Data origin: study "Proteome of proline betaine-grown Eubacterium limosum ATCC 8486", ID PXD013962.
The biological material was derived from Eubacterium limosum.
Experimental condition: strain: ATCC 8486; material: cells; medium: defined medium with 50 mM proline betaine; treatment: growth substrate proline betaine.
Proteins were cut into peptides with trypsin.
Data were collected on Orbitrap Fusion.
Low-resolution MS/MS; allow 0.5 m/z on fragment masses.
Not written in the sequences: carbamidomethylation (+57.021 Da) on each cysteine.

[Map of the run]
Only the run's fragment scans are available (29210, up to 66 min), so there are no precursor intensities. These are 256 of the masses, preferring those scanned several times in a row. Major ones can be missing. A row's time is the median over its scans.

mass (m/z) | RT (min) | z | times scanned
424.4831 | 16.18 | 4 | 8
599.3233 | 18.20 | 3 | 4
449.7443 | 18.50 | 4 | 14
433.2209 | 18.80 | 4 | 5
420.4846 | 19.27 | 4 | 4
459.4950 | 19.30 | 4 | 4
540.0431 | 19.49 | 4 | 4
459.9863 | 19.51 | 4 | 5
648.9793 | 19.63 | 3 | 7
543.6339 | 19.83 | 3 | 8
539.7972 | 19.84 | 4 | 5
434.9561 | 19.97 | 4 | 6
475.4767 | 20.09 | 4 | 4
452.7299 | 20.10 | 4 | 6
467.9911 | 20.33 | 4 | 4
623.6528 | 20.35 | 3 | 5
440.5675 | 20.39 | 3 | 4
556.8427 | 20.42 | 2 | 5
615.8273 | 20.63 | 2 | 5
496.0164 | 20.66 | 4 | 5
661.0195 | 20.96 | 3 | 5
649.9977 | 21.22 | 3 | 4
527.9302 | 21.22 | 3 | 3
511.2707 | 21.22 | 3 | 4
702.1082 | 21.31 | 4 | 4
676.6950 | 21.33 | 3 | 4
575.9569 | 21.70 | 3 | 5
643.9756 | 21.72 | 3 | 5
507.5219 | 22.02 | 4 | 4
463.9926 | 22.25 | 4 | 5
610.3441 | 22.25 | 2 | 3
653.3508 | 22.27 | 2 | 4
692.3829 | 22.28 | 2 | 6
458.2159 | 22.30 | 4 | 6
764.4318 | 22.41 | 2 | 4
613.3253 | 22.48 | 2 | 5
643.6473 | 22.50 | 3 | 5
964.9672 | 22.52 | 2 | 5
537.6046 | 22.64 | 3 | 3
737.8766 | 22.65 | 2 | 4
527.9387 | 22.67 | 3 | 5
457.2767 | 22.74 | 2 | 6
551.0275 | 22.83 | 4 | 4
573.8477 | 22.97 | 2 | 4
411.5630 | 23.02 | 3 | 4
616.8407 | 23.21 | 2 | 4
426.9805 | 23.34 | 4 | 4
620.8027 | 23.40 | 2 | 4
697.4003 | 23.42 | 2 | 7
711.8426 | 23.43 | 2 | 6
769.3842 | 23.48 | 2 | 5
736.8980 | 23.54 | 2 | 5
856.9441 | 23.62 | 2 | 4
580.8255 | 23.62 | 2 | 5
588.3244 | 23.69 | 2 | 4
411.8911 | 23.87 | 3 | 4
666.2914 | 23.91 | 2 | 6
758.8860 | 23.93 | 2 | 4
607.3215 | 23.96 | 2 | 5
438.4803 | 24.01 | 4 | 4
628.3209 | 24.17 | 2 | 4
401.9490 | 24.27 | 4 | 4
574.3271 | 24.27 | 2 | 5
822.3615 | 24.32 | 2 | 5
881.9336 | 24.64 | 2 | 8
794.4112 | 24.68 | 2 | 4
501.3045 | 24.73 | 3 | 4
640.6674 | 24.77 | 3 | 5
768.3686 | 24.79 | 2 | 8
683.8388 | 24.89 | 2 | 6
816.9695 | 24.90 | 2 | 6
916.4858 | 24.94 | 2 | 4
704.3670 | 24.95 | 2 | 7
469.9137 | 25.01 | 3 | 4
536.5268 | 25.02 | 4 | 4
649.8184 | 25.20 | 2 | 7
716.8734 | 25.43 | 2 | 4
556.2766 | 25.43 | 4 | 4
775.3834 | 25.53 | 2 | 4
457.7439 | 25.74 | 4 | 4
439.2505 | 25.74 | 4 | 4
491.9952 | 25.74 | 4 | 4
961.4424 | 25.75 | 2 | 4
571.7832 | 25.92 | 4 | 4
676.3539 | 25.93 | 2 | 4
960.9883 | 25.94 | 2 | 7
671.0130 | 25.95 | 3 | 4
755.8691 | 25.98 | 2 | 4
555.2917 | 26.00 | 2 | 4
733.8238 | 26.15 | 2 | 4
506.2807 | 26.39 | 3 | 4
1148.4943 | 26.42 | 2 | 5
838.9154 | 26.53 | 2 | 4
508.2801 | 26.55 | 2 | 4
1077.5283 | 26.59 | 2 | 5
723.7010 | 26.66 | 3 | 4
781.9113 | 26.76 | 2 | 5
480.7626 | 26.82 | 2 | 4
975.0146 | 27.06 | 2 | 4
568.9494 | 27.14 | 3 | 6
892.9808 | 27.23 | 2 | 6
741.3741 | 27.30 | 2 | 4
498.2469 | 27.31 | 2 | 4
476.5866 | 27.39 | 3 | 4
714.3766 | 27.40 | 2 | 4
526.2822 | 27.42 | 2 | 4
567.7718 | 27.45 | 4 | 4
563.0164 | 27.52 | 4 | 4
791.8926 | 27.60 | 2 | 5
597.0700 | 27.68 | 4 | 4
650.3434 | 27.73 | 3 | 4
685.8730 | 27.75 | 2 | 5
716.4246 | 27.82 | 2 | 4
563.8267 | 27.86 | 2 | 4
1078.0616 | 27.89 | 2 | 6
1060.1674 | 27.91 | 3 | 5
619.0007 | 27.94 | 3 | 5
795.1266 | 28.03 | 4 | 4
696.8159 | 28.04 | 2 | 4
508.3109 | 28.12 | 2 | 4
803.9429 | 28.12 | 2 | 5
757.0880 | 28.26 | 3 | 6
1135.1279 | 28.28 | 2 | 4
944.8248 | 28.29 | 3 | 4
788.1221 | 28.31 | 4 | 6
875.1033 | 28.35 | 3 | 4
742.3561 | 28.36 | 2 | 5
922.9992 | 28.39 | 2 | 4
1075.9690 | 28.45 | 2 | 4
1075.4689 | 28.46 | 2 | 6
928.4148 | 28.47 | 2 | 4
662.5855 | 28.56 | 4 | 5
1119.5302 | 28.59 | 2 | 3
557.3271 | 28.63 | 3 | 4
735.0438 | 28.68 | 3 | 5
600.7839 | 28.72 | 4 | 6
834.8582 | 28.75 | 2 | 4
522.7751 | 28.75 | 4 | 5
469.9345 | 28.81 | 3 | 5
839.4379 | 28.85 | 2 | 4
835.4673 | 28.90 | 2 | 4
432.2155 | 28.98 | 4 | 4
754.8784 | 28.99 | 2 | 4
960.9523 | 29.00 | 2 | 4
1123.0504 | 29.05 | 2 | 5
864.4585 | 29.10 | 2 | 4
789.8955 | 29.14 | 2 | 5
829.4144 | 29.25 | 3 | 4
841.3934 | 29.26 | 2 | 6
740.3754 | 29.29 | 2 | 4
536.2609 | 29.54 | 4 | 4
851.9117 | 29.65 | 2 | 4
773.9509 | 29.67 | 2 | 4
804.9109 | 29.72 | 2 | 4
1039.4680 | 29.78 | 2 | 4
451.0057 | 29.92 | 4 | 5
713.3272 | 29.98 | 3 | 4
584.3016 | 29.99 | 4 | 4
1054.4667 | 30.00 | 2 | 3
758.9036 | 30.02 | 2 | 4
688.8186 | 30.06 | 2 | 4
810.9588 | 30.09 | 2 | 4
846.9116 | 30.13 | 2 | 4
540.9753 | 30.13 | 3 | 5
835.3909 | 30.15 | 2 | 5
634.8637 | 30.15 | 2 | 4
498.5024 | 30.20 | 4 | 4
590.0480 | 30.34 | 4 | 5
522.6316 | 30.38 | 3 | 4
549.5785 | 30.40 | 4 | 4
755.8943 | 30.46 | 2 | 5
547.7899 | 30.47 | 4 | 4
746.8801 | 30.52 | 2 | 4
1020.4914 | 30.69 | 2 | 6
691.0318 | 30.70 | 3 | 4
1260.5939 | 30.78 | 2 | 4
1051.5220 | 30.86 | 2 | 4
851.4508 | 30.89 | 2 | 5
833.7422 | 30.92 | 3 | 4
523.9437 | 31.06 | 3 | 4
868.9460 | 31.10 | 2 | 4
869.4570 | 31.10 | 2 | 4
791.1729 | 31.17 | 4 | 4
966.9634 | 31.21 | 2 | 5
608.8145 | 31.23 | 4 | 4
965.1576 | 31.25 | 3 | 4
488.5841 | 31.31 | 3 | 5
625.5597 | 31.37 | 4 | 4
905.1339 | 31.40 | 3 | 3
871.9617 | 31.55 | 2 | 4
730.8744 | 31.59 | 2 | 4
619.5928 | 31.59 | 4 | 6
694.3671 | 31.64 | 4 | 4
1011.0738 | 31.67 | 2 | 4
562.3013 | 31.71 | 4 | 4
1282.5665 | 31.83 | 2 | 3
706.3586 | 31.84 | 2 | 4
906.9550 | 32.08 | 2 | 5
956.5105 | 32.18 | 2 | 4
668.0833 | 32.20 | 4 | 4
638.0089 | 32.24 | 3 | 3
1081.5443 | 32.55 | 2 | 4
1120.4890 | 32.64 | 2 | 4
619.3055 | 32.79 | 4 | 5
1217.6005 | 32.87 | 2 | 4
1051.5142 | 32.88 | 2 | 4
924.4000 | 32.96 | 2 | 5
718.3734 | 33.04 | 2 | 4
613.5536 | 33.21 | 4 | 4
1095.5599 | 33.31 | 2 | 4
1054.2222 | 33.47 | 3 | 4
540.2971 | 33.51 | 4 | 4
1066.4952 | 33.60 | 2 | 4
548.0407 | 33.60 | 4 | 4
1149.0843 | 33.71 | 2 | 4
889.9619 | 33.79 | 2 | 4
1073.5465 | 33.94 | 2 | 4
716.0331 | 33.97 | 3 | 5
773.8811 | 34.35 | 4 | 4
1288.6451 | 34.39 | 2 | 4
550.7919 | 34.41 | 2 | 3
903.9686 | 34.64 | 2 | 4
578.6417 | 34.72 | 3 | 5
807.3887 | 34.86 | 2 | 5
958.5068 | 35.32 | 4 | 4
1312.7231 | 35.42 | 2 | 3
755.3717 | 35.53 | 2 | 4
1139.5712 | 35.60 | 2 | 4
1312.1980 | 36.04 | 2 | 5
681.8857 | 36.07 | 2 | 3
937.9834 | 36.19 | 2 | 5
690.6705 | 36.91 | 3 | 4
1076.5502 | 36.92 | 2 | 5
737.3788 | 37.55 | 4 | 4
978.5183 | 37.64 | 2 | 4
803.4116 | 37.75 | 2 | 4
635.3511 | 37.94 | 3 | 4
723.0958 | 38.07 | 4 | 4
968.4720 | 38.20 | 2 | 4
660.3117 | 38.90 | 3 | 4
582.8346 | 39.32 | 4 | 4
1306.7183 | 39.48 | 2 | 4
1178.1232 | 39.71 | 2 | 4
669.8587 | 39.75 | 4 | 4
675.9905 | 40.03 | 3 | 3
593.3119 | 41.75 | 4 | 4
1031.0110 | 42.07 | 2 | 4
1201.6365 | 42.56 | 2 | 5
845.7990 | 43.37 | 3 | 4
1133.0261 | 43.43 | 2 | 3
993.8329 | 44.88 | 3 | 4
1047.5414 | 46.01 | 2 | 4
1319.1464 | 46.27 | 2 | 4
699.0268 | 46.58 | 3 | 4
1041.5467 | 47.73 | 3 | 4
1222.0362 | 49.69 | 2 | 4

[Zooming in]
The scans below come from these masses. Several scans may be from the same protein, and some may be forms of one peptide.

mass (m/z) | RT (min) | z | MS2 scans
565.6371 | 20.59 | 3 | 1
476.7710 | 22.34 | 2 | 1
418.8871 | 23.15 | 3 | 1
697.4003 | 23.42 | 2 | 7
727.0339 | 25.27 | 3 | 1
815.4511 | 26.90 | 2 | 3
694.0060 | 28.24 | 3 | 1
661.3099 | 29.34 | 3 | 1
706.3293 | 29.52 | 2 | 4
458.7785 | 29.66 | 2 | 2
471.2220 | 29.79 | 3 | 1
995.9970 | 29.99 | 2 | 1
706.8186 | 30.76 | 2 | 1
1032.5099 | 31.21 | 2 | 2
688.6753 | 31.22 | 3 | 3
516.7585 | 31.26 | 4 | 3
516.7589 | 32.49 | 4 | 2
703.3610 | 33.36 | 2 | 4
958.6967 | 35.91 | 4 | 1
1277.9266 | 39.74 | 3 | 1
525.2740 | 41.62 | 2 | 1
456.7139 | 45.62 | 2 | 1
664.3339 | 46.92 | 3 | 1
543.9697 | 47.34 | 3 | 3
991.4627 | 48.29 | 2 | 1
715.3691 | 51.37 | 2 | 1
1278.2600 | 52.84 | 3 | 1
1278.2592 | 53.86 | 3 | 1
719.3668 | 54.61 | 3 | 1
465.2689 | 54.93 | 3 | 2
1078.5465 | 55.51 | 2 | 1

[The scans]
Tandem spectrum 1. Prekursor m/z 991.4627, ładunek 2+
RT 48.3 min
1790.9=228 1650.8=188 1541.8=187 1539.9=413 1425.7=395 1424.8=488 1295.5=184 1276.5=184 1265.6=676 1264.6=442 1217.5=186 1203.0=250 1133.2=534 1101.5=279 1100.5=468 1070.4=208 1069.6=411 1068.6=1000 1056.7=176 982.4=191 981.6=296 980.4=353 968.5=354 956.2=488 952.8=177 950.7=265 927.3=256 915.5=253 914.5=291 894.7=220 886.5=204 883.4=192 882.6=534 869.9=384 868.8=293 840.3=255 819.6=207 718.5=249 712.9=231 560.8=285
Matches: {"VTEIDCPVSVSSAFEGER": 0.90}
Protein: CO-methylating acetyl-CoA synthase (acsB, A0AAC9W319)
Fragment assignments: 712.9 (y13^2); 718.5 (b6); 882.6 (y8); 883.4 (y8 M+1); 886.5 (a8); 914.5 (b8); 1068.6 (y10); 1069.6 (y10 M+1); 1100.5 (b10); 1101.5 (b10 M+1); 1264.6 (y12); 1424.8 (y13); 1425.7 (y13 M+1); 1539.9 (y14); 1650.8 (a16)

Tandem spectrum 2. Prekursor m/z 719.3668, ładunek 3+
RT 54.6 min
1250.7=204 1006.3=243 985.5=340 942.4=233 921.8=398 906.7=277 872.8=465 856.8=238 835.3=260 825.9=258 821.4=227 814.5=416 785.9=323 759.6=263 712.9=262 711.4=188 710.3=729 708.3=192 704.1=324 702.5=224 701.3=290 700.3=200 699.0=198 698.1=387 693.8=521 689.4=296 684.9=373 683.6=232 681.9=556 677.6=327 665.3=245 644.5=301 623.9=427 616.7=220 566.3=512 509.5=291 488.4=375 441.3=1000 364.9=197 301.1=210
Matches: {"ITVVGPDIDDPQFDGVDVVR": 0.90}
Protein: CO-methylating acetyl-CoA synthase (acsB, A0AAC9W319)
Fragment assignments: 488.4 (y4); 566.3 (y10^2); 623.9 (y11^2); 644.5 (y6); 759.6 (y7); 825.9 (b16-H2O^2); 835.3 (b16^2 or y15-H2O^2); 872.8 (y16^2); 906.7 (y8); 921.8 (y17^2); 942.4 (b18^2); 1250.7 (b12)

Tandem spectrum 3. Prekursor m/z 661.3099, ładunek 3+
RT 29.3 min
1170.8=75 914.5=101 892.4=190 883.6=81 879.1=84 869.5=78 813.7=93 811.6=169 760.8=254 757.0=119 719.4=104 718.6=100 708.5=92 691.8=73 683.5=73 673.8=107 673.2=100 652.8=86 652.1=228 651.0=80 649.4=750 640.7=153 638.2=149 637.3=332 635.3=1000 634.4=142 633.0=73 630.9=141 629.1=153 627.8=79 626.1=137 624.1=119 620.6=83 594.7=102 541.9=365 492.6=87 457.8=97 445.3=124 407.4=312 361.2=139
Matches: {"VTEIDCPVSVSSAFEGER": 0.90}
Protein: CO-methylating acetyl-CoA synthase (acsB, A0AAC9W319)
Fragment assignments: 361.2 (y3); 541.9 (b10-H2O^2); 594.7 (b11^2); 624.1 (y12-H2O^2); 629.1 (b12-H2O^2); 633.0 (y12^2); 637.3 (y5); 638.2 (y5 M+1); 673.2 (b13^2); 708.5 (y6); 811.6 (b15^2); 914.5 (b8)

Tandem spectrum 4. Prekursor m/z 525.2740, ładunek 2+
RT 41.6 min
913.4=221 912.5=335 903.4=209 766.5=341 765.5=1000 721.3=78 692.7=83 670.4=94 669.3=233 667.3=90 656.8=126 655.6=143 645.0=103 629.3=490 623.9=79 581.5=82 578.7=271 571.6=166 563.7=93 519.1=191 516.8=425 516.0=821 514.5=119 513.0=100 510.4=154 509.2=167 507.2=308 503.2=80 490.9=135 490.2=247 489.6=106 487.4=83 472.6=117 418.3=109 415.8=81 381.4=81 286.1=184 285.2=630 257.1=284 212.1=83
Matches: {"HFGEVVYAK": 0.99}
Protein: CO-methylating acetyl-CoA synthase (acsB, A0AAC9W319)
Fragment assignments: 257.1 (a2); 285.2 (b2); 516.0 (prec-H2O^2); 669.3 (b6); 670.4 (b6 M+1); 765.5 (y7); 766.5 (y7 M+1); 903.4 (b8); 912.5 (y8); 913.4 (y8 M+1)

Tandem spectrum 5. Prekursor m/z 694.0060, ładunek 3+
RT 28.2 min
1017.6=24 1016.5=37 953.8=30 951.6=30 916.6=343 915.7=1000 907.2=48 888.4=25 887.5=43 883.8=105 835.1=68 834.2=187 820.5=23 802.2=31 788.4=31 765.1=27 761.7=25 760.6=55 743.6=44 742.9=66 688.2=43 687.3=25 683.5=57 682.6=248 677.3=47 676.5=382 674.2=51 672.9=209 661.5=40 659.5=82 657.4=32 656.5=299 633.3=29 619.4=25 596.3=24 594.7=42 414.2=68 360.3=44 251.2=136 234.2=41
Matches: {"LHYFLNYIEGSM(ox)HVGQR": 0.99}
Protein: CO-methylating acetyl-CoA synthase (acsB, A0AAC9W319)
Fragment assignments: 251.2 (b2); 360.3 (y3); 414.2 (b3); 596.3 (y5); 656.5 (y16^3 or b5-H2O); 742.9 (b12^2); 788.4 (b6); 834.2 (y14^2); 887.5 (y8); 888.4 (y8 M+1); 915.7 (y15^2); 951.6 (b7); 953.8 (b16^2); 1016.5 (y9); 1017.6 (y9 M+1)

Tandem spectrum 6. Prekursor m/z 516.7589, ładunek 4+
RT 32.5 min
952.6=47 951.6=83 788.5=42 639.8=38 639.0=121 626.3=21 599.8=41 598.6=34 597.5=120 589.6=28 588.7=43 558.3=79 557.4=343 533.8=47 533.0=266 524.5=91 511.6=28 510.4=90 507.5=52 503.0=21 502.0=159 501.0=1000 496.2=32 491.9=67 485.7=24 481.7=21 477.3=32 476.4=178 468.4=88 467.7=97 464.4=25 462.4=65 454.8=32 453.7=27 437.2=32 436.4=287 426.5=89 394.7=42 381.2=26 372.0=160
Matches: {"LHYFLNYIEGSMHVGQR": 0.90}
Protein: CO-methylating acetyl-CoA synthase (acsB, A0AAC9W319)
Fragment assignments: 372.0 (y10^3); 394.7 (b6^2); 426.5 (y11^3); 436.4 (y8^2); 476.4 (b7^2); 501.0 (y9^2); 533.0 (b8^2); 557.4 (y10^2); 597.5 (b9^2); 639.0 (y11^2); 788.5 (b6); 951.6 (b7); 952.6 (b7 M+1)

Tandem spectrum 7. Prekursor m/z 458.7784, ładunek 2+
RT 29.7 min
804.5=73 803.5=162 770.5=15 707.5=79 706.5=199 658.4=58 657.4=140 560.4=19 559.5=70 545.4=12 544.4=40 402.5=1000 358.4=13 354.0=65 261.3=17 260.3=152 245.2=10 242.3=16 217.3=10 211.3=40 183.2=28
Matches: {"IPFGLEIK": 0.99}
Protein: CO-methylating acetyl-CoA synthase (acsB, A0AAC9W319)
Fragment assignments: 183.2 (a2); 211.3 (b2); 242.3 (y2-H2O); 260.3 (y2); 354.0 (y6^2); 402.5 (y7^2); 559.5 (y5); 560.4 (y5 M+1); 657.4 (b6); 658.4 (b6 M+1); 706.5 (y6); 707.5 (y6 M+1); 770.5 (b7); 803.5 (y7); 804.5 (y7 M+1)

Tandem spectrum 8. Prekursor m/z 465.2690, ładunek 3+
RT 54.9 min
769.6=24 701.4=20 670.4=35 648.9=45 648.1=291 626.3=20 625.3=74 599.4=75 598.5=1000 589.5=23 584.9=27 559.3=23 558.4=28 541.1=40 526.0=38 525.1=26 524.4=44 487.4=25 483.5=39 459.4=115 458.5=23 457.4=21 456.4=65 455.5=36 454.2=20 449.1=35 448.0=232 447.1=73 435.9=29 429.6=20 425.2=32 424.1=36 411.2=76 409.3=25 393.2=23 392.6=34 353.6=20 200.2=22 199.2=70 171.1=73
Matches: {"VVDKVEVTIYTK": 0.99}
Protein: CO-methylating acetyl-CoA synthase (acsB, A0AAC9W319)
Fragment assignments: 199.2 (b2); 393.2 (y3-H2O); 411.2 (y3); 435.9 (b8^2); 459.4 (prec-H2O^3); 598.5 (y10^2); 625.3 (y5); 626.3 (y5 M+1); 648.1 (y11^2); 670.4 (b6)

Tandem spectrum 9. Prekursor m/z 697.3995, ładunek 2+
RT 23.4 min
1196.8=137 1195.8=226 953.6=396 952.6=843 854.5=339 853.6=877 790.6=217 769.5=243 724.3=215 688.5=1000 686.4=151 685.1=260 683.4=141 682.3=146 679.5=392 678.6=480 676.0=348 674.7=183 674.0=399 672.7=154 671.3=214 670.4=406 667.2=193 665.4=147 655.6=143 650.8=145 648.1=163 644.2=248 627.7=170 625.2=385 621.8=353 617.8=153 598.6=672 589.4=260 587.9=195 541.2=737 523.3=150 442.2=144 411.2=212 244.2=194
Same neutral mass as scan 8, at another charge, but 32 min earlier. The peaks in common include that scan's b6, y3, y5, y10^2 and y11^2.
Matches: {"VVDKVEVTIYTK": 0.99}
Protein: CO-methylating acetyl-CoA synthase (acsB, A0AAC9W319)
Fragment assignments: 411.2 (y3); 442.2 (b4); 523.3 (b5-H2O); 541.2 (y9^2 or b5); 598.6 (y10^2); 625.2 (y5); 648.1 (y11^2); 670.4 (b6); 671.3 (b6 M+1); 688.5 (prec-H2O^2); 724.3 (y6); 769.5 (b7); 853.6 (y7); 854.5 (y7 M+1); 952.6 (y8); 953.6 (y8 M+1); 1195.8 (y10); 1196.8 (y10 M+1)

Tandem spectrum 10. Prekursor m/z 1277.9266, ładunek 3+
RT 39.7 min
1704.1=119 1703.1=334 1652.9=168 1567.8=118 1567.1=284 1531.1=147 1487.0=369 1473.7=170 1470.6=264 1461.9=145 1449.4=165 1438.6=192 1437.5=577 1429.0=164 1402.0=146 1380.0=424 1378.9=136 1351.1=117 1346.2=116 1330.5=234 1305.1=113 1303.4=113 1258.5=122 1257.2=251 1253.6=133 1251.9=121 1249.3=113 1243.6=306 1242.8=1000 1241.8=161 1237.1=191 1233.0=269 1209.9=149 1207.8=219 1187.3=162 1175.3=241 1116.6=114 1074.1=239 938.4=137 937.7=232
Matches: {"LNSLTDESVDVFYTCTLCQSFAPSHVCVVTPER": 0.90}
Protein: CO-methylating acetyl-CoA synthase (acsB, A0AAC9W319)
Fragment assignments: 937.7 (y16^2); 1175.3 (y20^2); 1330.5 (y22^2); 1380.0 (y23^2); 1437.5 (y24^2 or b25^2); 1487.0 (y25^2 or b26^2); 1567.1 (b27^2); 1567.8 (y14-H2O or b14-NH3); 1703.1 (y29^2)

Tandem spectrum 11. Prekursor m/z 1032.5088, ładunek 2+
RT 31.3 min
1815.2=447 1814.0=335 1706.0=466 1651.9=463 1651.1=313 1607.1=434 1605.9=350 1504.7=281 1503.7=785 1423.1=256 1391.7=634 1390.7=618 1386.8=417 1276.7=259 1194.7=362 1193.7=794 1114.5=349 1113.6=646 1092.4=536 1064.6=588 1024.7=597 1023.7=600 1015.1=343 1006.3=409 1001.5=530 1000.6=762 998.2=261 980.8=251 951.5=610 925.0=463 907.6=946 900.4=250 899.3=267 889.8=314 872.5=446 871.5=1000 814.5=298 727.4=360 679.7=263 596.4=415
Against scan 5, the neutral mass is about 15.99 Da lighter. The peaks in common include that scan's b7 and y5. Moved by the same mass, divided by the ion's charge: scan 5's y8 to 871.5, y9 to 1000.6, y15^2 to 907.6.
Matches: {"LHYFLNYIEGSMHVGQR": 0.99}
Protein: CO-methylating acetyl-CoA synthase (acsB, A0AAC9W319)
Fragment assignments: 596.4 (y5); 727.4 (y6); 814.5 (y7); 871.5 (y8); 872.5 (y8 M+1); 907.6 (y15^2); 951.5 (b7); 1000.6 (y9); 1001.5 (y9 M+1); 1023.7 (prec-H2O^2); 1064.6 (b8); 1113.6 (y10); 1114.5 (y10 M+1); 1193.7 (b9); 1194.7 (b9 M+1); 1276.7 (y11); 1390.7 (y12); 1391.7 (y12 M+1); 1503.7 (y13); 1504.7 (y13 M+1); 1605.9 (b13); 1651.1 (y14); 1814.0 (y15); 1815.2 (y15 M+1)

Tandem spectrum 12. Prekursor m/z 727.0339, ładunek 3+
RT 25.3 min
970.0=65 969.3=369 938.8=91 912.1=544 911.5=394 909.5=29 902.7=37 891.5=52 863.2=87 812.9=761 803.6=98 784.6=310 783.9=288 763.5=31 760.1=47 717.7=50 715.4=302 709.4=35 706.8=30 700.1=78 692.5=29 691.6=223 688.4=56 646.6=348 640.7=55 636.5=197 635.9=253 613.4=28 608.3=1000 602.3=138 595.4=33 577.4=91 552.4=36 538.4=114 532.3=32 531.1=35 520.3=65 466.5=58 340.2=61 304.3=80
Matches: {"ELDPTGPAQPIEKN(deam)GVIDER": 0.98}
Protein: CO-methylating acetyl-CoA synthase (acsB, A0AAC9W319)
Fragment assignments: 304.3 (y2); 340.2 (b3-H2O); 466.5 (y8^2); 531.1 (y9^2); 532.3 (y4); 538.4 (b5-H2O); 595.4 (b6-H2O); 602.3 (y17-H2O^3); 608.3 (y17^3); 635.9 (y11^2); 646.6 (y18^3); 688.4 (y6); 700.1 (y12^2); 763.5 (b8-H2O); 783.9 (y14^2); 803.6 (y7); 812.9 (y15^2); 863.2 (y16^2); 891.5 (b9-H2O); 909.5 (b9); 911.5 (y17^2); 938.8 (b18^2); 969.3 (y18^2)

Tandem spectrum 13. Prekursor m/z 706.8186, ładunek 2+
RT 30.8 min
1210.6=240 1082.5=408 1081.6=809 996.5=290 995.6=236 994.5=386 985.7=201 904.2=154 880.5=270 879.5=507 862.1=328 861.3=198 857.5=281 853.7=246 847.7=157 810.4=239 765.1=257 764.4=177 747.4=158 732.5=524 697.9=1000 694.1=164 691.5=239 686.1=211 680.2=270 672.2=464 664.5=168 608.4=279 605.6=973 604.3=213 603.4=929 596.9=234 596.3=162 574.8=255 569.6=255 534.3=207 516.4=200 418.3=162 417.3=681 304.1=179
Matches: {"AMQ(deam)SDFESVLER": 0.90}
Protein: CO-methylating acetyl-CoA synthase (acsB, A0AAC9W319)
Fragment assignments: 304.1 (a3 or y2); 417.3 (y3); 418.3 (y3 M+1); 516.4 (y4); 534.3 (b5); 596.9 (y10-H2O^2); 603.4 (y5); 604.3 (y5 M+1); 697.9 (prec-H2O^2); 732.5 (y6); 810.4 (b7); 879.5 (y7); 880.5 (y7 M+1); 994.5 (y8); 995.6 (y8 M+1); 996.5 (b9); 1081.6 (y9); 1082.5 (y9 M+1); 1210.6 (y10)

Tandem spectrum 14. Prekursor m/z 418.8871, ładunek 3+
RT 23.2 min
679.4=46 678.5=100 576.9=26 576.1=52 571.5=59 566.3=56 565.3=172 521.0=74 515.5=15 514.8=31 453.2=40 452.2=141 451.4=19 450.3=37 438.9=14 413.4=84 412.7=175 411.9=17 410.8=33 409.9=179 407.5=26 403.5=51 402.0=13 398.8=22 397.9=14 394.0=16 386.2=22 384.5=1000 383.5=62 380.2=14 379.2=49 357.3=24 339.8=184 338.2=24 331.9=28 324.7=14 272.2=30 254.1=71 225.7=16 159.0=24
Matches: {"LTKEAFDAGFR": 0.99}
Protein: CO-methylating acetyl-CoA synthase (acsB, A0AAC9W319)
Fragment assignments: 272.2 (b5^2); 379.2 (y3); 380.2 (y3 M+1); 403.5 (b7^2); 450.3 (y4); 521.0 (y9^2); 565.3 (y5); 566.3 (y5 M+1); 571.5 (y10^2)

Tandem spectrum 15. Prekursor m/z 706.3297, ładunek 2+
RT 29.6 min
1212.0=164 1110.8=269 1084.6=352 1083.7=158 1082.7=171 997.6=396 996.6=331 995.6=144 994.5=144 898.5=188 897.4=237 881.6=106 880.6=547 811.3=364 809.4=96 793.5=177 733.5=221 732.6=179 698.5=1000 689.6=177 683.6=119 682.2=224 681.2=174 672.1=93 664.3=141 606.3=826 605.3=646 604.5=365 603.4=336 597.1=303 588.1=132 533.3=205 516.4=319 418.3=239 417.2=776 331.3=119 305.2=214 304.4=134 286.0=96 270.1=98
Compared with scan 13, the neutral mass is about 0.98 Da lighter. Recurring here: scan 13's y3, y4, y5 and y8.
Matches: {"AMQSDFESVLER": 0.99}
Protein: CO-methylating acetyl-CoA synthase (acsB, A0AAC9W319)
Fragment assignments: 304.4 (y2); 331.3 (b3); 417.2 (y3); 516.4 (y4); 533.3 (b5); 603.4 (y5); 605.3 (y10^2); 809.4 (b7); 994.5 (y8)

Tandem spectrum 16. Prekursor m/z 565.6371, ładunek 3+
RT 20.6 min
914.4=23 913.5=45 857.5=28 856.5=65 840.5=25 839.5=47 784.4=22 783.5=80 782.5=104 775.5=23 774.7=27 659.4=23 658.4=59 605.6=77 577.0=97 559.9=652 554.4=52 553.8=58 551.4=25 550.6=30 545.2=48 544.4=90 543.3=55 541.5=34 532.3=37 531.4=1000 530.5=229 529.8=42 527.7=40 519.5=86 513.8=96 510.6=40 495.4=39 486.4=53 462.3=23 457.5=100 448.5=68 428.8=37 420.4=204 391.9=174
Matches: {"ATKELDPTGPAQPIEK": 0.90}
Protein: CO-methylating acetyl-CoA synthase (acsB, A0AAC9W319)
Fragment assignments: 391.9 (y7^2); 420.4 (y8^2); 428.8 (b8^2); 457.5 (b9^2); 486.4 (y4); 519.5 (y10^2); 543.3 (b5); 559.9 (prec-H2O^3); 577.0 (y11^2); 658.4 (b6); 659.4 (b6 M+1); 782.5 (y7); 839.5 (y8); 840.5 (y8 M+1); 856.5 (b8); 857.5 (b8 M+1); 913.5 (b9); 914.4 (b9 M+1)

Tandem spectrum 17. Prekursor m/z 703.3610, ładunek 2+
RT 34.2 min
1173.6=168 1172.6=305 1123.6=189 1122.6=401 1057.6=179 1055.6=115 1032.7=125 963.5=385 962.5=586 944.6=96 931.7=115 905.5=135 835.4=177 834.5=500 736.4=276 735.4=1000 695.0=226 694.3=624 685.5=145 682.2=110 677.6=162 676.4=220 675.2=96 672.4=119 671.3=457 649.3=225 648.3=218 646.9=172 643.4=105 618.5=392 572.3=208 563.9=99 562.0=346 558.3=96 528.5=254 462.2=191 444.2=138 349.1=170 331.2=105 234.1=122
Matches: {"LGLCGAVSWLDSK": 0.99}
Protein: CO-methylating acetyl-CoA synthase (acsB, A0AAC9W319)
Fragment assignments: 234.1 (y2); 331.2 (y3-H2O); 349.1 (y3); 444.2 (b4); 462.2 (y4); 562.0 (y10^2); 572.3 (b6); 618.5 (y11^2); 646.9 (y12^2); 648.3 (y5); 671.3 (b7); 672.4 (b7 M+1); 694.3 (prec-H2O^2); 735.4 (y6); 736.4 (y6 M+1); 834.5 (y7); 835.4 (y7 M+1); 905.5 (y8); 944.6 (b9); 962.5 (y9); 963.5 (y9 M+1); 1057.6 (b10); 1122.6 (y10); 1123.6 (y10 M+1); 1172.6 (b11); 1173.6 (b11 M+1)

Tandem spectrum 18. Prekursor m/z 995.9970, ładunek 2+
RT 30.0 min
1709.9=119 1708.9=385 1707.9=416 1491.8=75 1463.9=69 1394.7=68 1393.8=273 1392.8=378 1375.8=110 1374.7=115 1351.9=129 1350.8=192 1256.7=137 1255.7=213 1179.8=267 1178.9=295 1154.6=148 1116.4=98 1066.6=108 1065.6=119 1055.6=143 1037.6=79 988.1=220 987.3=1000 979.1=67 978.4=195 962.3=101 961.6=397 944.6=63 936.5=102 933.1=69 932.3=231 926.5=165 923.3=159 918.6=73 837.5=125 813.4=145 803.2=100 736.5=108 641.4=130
Matches: {"AWELVHTVELGDIEDHK": 0.99}
Protein: CO-methylating acetyl-CoA synthase (acsB, A0AAC9W319)
Fragment assignments: 641.4 (y5); 736.5 (b6); 803.2 (y14^2); 813.4 (y7); 837.5 (b7); 918.6 (b8-H2O); 923.3 (b16^2); 926.5 (y8); 936.5 (b8); 987.3 (prec-H2O^2); 1055.6 (y9); 1065.6 (b9); 1154.6 (y10); 1255.7 (y11); 1256.7 (y11 M+1); 1350.8 (b12); 1351.9 (b12 M+1); 1374.7 (y12-H2O); 1375.8 (y12-H2O M+1); 1392.8 (y12); 1393.8 (y12 M+1); 1463.9 (b13); 1491.8 (y13); 1707.9 (b15); 1708.9 (b15 M+1)

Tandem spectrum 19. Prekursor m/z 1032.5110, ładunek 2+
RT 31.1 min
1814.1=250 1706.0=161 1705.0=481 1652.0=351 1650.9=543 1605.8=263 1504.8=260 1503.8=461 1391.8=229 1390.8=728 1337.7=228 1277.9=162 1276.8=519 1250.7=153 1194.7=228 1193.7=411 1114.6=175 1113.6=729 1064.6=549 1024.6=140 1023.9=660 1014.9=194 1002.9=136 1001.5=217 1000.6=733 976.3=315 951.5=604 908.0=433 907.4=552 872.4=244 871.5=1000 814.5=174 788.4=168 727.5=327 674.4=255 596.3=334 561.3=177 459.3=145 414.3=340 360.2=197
The same precursor as scan 11 and at about the same time. Recurring here: that scan's y9, y10, y11, y12, y13, y14, y15 and y15^2.
Matches: {"LHYFLNYIEGSMHVGQR": 0.99}
Protein: CO-methylating acetyl-CoA synthase (acsB, A0AAC9W319)
Fragment assignments: 360.2 (y3); 414.3 (b3); 459.3 (y4); 561.3 (b4); 596.3 (y5); 674.4 (b5); 727.5 (y6); 788.4 (b6); 814.5 (y7); 871.5 (y8); 872.4 (y8 M+1); 907.4 (y15^2); 951.5 (b7); 976.3 (y16^2); 1000.6 (y9); 1001.5 (y9 M+1); 1023.9 (prec-H2O^2); 1064.6 (b8); 1113.6 (y10); 1114.6 (y10 M+1); 1193.7 (b9); 1194.7 (b9 M+1); 1250.7 (b10); 1276.8 (y11); 1277.9 (y11 M+1); 1337.7 (b11); 1390.8 (y12); 1391.8 (y12 M+1); 1503.8 (y13); 1504.8 (y13 M+1); 1605.8 (b13); 1650.9 (y14); 1652.0 (y14 M+1); 1705.0 (b14); 1706.0 (b14 M+1); 1814.1 (y15)

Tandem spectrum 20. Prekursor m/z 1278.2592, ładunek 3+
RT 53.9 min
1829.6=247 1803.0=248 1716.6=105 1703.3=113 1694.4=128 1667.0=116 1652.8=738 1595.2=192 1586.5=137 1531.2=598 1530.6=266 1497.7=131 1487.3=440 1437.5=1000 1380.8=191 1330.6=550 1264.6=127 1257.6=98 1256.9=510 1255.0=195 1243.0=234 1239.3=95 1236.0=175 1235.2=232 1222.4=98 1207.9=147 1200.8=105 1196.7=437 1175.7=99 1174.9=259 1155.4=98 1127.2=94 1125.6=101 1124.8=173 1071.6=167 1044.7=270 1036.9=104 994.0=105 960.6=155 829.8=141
Matches: {"LNSLTDESVDVFYTCTLCQ(deam)SFAPSHVCVVTPER": 0.40}
Protein: CO-methylating acetyl-CoA synthase (acsB, A0AAC9W319), if the peptide is right
Fragment assignments: 1124.8 (b19^2); 1155.4 (b11-H2O); 1196.7 (y31-H2O^3); 1256.9 (y21^2); 1330.6 (y22^2); 1437.5 (b25^2 or y24^2); 1487.3 (y25^2 or b26^2); 1530.6 (y26^2); 1595.2 (y27^2); 1652.8 (y28^2); 1694.4 (y29-H2O^2); 1703.3 (y29^2)

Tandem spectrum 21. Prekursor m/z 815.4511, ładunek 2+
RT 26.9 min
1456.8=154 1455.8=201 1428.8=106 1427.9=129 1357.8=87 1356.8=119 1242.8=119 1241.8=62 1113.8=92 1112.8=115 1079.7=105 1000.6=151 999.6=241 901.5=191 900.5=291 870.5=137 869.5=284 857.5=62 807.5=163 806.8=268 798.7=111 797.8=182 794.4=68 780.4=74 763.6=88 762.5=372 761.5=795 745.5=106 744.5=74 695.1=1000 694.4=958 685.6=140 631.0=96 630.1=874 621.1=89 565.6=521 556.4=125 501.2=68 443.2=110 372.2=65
Matches: {"LEEELVRPIYNVR": 0.99}
Protein: CO-methylating acetyl-CoA synthase (acsB, A0AAC9W319)
Fragment assignments: 372.2 (b3); 501.2 (b4); 565.6 (y9^2); 621.1 (y10-H2O^2); 630.1 (y10^2); 685.6 (y11-H2O^2); 694.4 (y11^2); 744.5 (y6-NH3); 761.5 (y6); 762.5 (y6 M+1); 806.8 (prec-H2O^2); 869.5 (b7); 870.5 (b7 M+1); 900.5 (y7-NH3); 901.5 (y7-NH3 M+1); 999.6 (y8-NH3); 1000.6 (y8-NH3 M+1); 1079.7 (b9); 1241.8 (y10-NH3); 1242.8 (b10); 1356.8 (b11); 1357.8 (b11 M+1); 1427.9 (a12); 1455.8 (b12); 1456.8 (b12 M+1)

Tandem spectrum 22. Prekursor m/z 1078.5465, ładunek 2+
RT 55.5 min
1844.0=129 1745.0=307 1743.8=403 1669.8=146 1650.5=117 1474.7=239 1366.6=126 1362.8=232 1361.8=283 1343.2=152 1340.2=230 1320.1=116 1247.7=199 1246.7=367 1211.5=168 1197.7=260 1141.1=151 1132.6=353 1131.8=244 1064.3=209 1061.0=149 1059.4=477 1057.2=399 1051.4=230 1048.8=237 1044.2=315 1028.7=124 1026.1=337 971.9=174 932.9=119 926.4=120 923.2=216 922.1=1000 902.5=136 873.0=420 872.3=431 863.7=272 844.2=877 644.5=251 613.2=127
The same neutral mass as scan 2, in a different charge state. Recurring here: that scan's y6, y16^2 and y17^2.
Matches: {"ITVVGPDIDDPQFDGVDVVR": 0.90}
Protein: CO-methylating acetyl-CoA synthase (acsB, A0AAC9W319)
Fragment assignments: 644.5 (y6); 844.2 (y15^2); 863.7 (y16-H2O^2); 872.3 (y16^2); 922.1 (y17^2); 971.9 (y18^2); 1131.8 (y10); 1246.7 (y11); 1247.7 (y11 M+1); 1361.8 (y12); 1362.8 (y12 M+1); 1474.7 (y13); 1669.8 (y15-NH3); 1743.8 (y16); 1745.0 (y16 M+1)

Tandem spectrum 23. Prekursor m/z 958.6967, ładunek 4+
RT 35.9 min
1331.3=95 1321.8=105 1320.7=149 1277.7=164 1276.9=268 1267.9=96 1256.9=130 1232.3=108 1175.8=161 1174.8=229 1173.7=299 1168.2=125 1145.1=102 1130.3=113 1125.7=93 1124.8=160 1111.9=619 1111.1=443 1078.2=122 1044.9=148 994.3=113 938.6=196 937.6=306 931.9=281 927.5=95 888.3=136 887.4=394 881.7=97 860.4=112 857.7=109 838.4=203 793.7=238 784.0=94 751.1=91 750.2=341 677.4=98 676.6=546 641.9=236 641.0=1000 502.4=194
Matches: {"LNSLTDESVDVFYTCTLCQSFAPSHVCVVTPER": 0.90}
Protein: CO-methylating acetyl-CoA synthase (acsB, A0AAC9W319)
Fragment assignments: 502.4 (y4); 641.0 (y11^2); 676.6 (y12^2); 750.2 (y13^2 or y19^3); 793.7 (y14^2); 838.4 (y21^3); 857.7 (y15^2); 860.4 (y7 or b8); 887.4 (y22^3); 937.6 (y16^2); 994.3 (y17^2); 1044.9 (y18^2); 1124.8 (y19^2); 1173.7 (b11); 1174.8 (b11 M+1); 1232.3 (b21-H2O^2); 1256.9 (y21^2); 1267.9 (b22-H2O^2); 1276.9 (b22^2); 1320.7 (b12); 1321.8 (b12 M+1)

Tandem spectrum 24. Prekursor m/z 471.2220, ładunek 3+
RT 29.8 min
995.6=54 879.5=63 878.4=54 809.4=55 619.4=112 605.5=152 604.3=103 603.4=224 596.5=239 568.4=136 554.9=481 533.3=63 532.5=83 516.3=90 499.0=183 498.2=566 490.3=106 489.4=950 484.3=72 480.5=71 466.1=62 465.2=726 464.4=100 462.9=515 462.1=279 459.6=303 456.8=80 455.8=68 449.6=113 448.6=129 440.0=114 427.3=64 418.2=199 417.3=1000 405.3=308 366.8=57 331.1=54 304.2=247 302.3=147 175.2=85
Same neutral mass as scan 15, at another charge and at about the same time. Shared peaks include that scan's b3, b7, y2, y3, y4, y5 and y10^2.
Matches: {"AMQSDFESVLER": 0.99}
Protein: CO-methylating acetyl-CoA synthase (acsB, A0AAC9W319)
Fragment assignments: 175.2 (y1); 302.3 (y5^2); 304.2 (y2); 331.1 (b3); 366.8 (y6^2); 405.3 (b7^2); 417.3 (y3); 448.6 (b8^2); 465.2 (prec-H2O^3); 489.4 (b9-H2O^2); 498.2 (b9^2 or y8^2); 516.3 (y4); 532.5 (y9-H2O^2); 554.9 (b10^2); 596.5 (y10-H2O^2); 603.4 (y5); 604.3 (y5 M+1); 605.5 (y10^2); 619.4 (b11^2); 809.4 (b7); 878.4 (b8-H2O); 879.5 (y7); 995.6 (b9)

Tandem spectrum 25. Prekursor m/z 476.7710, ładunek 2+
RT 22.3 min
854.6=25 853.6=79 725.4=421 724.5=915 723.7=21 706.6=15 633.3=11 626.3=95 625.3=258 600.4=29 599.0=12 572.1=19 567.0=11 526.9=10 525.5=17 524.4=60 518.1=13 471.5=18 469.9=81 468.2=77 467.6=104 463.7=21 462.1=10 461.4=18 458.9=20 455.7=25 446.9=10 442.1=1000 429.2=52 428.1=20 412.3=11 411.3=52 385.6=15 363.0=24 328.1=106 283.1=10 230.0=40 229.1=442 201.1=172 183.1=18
Compared with scan 9, this peptide measures about 441.26 Da lighter. Recurring here: that scan's y5, y6 and y7. Moved by the same mass: scan 9's b6 to 229.1 (b2 here), b7 to 328.1 (b3 here).
Matches: {"VEVTIYTK": 0.99}
Protein: CO-methylating acetyl-CoA synthase (acsB, A0AAC9W319)
Fragment assignments: 201.1 (a2); 229.1 (b2); 328.1 (b3); 429.2 (b4); 467.6 (prec-H2O^2); 625.3 (y5); 626.3 (y5 M+1); 724.5 (y6); 725.4 (y6 M+1); 853.6 (y7); 854.6 (y7 M+1)

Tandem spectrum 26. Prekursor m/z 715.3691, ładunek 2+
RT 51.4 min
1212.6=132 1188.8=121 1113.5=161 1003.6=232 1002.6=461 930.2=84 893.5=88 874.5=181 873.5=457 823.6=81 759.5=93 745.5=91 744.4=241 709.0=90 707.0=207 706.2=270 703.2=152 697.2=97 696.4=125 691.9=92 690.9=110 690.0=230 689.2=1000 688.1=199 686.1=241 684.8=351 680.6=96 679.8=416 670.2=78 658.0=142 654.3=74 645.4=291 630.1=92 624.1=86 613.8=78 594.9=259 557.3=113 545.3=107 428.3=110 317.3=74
Matches: {"LGAWEEVNDVVAK": 0.99}
Protein: CO-methylating acetyl-CoA synthase (acsB, A0AAC9W319)
Fragment assignments: 317.3 (y3); 428.3 (b4); 557.3 (b5); 594.9 (y10^2); 645.4 (y6); 744.4 (y7); 745.5 (y7 M+1); 873.5 (y8); 874.5 (y8 M+1); 1002.6 (y9); 1003.6 (y9 M+1); 1113.5 (b10); 1188.8 (y10); 1212.6 (b11)

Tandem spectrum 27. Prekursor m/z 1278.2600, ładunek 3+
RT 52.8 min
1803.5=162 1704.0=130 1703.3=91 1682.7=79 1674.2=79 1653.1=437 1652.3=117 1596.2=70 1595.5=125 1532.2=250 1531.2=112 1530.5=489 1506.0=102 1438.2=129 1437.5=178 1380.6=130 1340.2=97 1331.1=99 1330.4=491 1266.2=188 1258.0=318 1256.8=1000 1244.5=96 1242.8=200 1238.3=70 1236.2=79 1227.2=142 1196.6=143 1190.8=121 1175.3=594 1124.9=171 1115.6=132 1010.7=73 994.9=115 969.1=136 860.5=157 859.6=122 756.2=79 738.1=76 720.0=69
Matches: {"LNSLTDESVDVFYTCTLCQSFAPSHVCVVTPER selected as M+1": 0.50, "LNSLTDESVDVFYTCTLCQ(deam)SFAPSHVCVVTPER": 0.30}
Protein: CO-methylating acetyl-CoA synthase (acsB, A0AAC9W319), if the peptide is right
Fragment assignments, taking the likeliest candidate: 756.2 (b7-NH3); 860.5 (y7 or b8); 1124.9 (y19^2); 1175.3 (y20^2); 1256.8 (y21^2); 1330.4 (y22^2); 1437.5 (y24^2 or b25^2); 1530.5 (y26^2); 1652.3 (y28^2)

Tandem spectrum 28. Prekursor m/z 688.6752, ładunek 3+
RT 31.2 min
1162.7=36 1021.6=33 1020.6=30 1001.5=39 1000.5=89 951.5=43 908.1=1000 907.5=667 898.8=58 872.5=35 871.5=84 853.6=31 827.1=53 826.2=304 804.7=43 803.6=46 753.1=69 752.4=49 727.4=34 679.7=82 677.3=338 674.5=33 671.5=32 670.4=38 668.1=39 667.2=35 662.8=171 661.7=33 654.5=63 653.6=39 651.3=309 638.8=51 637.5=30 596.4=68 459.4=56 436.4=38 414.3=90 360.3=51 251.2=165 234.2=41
Same neutral mass as scan 11, at another charge and at about the same time. The peaks in common include that scan's b7, y5, y6, y8, y9 and y15^2.
Matches: {"LHYFLNYIEGSMHVGQR": 0.99}
Protein: CO-methylating acetyl-CoA synthase (acsB, A0AAC9W319)
Fragment assignments: 251.2 (b2); 360.3 (y3); 414.3 (b3); 436.4 (y8^2); 459.4 (y4); 596.4 (y5); 638.8 (y11^2); 651.3 (y16^3); 674.5 (b5); 727.4 (y6); 752.4 (y13^2); 803.6 (b13^2); 826.2 (y14^2); 871.5 (y8); 907.5 (y15^2); 951.5 (b7); 1000.5 (y9); 1001.5 (y9 M+1)

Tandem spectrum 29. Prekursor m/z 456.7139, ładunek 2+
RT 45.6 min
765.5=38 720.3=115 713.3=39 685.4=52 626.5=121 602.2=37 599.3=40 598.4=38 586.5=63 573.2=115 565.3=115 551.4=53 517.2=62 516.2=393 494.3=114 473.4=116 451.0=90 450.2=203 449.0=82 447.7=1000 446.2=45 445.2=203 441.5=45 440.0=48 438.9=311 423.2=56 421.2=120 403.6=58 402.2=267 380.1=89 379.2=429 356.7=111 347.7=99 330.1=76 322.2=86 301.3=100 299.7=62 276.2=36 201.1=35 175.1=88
Relative to scan 14, the neutral mass is about 342.23 Da lighter. Shared peaks include scan 14's y3, y4 and y5.
Matches: {"EAFDAGFR": 0.99}
Protein: CO-methylating acetyl-CoA synthase (acsB, A0AAC9W319)
Fragment assignments: 175.1 (y1); 201.1 (b2); 322.2 (y2); 330.1 (b3-H2O); 356.7 (y6^2); 379.2 (y3); 380.1 (y3 M+1); 445.2 (b4-H2O); 446.2 (b4-H2O M+1); 447.7 (prec-H2O^2); 450.2 (y4); 516.2 (b5-H2O); 517.2 (b5-H2O M+1); 565.3 (y5); 573.2 (b6-H2O); 720.3 (b7-H2O); 765.5 (y7-H2O)

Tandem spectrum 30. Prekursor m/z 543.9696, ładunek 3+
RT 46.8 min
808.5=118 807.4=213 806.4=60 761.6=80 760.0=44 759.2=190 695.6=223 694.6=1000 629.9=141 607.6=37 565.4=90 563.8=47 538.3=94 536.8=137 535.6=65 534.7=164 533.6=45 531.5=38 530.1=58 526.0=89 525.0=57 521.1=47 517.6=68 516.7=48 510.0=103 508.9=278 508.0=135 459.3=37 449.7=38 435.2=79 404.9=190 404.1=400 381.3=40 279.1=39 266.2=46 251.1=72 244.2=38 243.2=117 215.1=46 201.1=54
The same neutral mass as scan 21, in a different charge state, but 20 min later. The peaks in common include that scan's y6, y9^2, y10^2 and y11^2.
Matches: {"LEEELVRPIYNVR": 0.99}
Protein: CO-methylating acetyl-CoA synthase (acsB, A0AAC9W319)
Fragment assignments: 215.1 (a2); 243.2 (b2); 381.3 (y6^2); 435.2 (b7^2); 459.3 (y7^2); 508.9 (y8^2); 538.3 (prec-H2O^3); 565.4 (y9^2); 629.9 (y10^2); 694.6 (y11^2); 759.2 (y12^2); 761.6 (y6)

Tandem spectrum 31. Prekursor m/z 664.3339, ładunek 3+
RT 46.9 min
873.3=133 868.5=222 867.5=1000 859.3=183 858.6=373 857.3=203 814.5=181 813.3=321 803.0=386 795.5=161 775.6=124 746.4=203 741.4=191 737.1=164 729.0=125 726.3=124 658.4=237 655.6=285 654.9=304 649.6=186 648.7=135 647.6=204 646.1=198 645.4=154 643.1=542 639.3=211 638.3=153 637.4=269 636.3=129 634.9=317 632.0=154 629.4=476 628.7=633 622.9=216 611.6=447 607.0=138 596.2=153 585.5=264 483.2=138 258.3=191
Matches: {"AWELVHTVELGDIEDHK": 0.90}
Protein: CO-methylating acetyl-CoA synthase (acsB, A0AAC9W319)
Fragment assignments: 258.3 (b2); 628.7 (y11^2); 658.4 (prec-H2O^3); 746.4 (y13^2); 803.0 (y14^2); 813.3 (y7); 867.5 (y15^2)

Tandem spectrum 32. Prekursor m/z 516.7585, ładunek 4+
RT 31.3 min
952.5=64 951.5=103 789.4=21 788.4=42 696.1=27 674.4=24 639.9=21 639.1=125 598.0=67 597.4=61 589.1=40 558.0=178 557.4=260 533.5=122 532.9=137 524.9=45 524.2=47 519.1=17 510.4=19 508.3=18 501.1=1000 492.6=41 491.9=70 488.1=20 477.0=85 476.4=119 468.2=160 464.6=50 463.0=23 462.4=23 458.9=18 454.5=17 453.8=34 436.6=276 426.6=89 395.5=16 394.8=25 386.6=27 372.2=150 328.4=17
Same neutral mass as scan 28, at another charge and at about the same time. Shared peaks include that scan's b5, b7, y8^2 and y11^2.
Matches: {"LHYFLNYIEGSMHVGQR": 0.90}
Protein: CO-methylating acetyl-CoA synthase (acsB, A0AAC9W319)
Fragment assignments: 372.2 (y10^3); 394.8 (b6^2); 426.6 (y11^3); 436.6 (y8^2); 476.4 (b7^2); 501.1 (y9^2); 532.9 (b8^2); 557.4 (y10^2); 597.4 (b9^2); 639.1 (y11^2); 674.4 (b5); 696.1 (y12^2); 788.4 (b6); 789.4 (b6 M+1); 951.5 (b7); 952.5 (b7 M+1)

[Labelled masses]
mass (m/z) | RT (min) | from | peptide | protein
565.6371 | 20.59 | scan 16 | ATKELDPTGPAQPIEK | acsB
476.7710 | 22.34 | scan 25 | VEVTIYTK | acsB
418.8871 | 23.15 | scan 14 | LTKEAFDAGFR | acsB
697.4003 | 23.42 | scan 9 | VVDKVEVTIYTK | acsB
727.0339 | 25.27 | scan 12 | ELDPTGPAQPIEKN(deam)GVIDER | acsB
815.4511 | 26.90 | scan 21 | LEEELVRPIYNVR | acsB
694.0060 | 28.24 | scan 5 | LHYFLNYIEGSM(ox)HVGQR | acsB
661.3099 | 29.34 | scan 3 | VTEIDCPVSVSSAFEGER | acsB
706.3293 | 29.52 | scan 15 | AMQSDFESVLER | acsB
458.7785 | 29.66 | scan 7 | IPFGLEIK | acsB
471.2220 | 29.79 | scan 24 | AMQSDFESVLER | acsB
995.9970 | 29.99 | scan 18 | AWELVHTVELGDIEDHK | acsB
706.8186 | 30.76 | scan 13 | AMQ(deam)SDFESVLER | acsB
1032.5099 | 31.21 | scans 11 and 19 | LHYFLNYIEGSMHVGQR | acsB
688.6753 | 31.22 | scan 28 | LHYFLNYIEGSMHVGQR | acsB
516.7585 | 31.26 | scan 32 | LHYFLNYIEGSMHVGQR | acsB
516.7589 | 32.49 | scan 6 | LHYFLNYIEGSMHVGQR | acsB
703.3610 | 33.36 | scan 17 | LGLCGAVSWLDSK | acsB
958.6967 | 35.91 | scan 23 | LNSLTDESVDVFYTCTLCQSFAPSHVCVVTPER | acsB
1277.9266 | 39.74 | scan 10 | LNSLTDESVDVFYTCTLCQSFAPSHVCVVTPER | acsB
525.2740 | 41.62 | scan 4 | HFGEVVYAK | acsB
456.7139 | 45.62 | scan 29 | EAFDAGFR | acsB
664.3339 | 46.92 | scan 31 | AWELVHTVELGDIEDHK | acsB
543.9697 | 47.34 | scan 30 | LEEELVRPIYNVR | acsB
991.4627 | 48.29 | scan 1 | VTEIDCPVSVSSAFEGER | acsB
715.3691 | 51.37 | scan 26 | LGAWEEVNDVVAK | acsB
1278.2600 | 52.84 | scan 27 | LNSLTDESVDVFYTCTLCQSFAPSHVCVVTPER selected as M+1 (uncertain) | acsB, if the peptide is right
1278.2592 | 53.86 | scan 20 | LNSLTDESVDVFYTCTLCQ(deam)SFAPSHVCVVTPER (only a guess) | acsB, if the peptide is right
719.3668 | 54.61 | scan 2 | ITVVGPDIDDPQFDGVDVVR | acsB
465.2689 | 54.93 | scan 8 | VVDKVEVTIYTK | acsB
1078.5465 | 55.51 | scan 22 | ITVVGPDIDDPQFDGVDVVR | acsB

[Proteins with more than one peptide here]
- Scans 1, 2, 3, 4, 5, 6, 7, 8, 9, 10, 11, 12, 13, 14, 15, 16, 17, 18, 19, 21, 22, 23, 24, 25, 26, 28, 29, 30, 31 and 32: 17 peptides of CO-methylating acetyl-CoA synthase (acsB, A0AAC9W319). These scans cover residues 296-313, 330-374, 379-390, 392-408, 415-425, 428-436, 444-455, 462-474 and 478-559 of its 715 residues. Scans 20 and 27 may belong here too.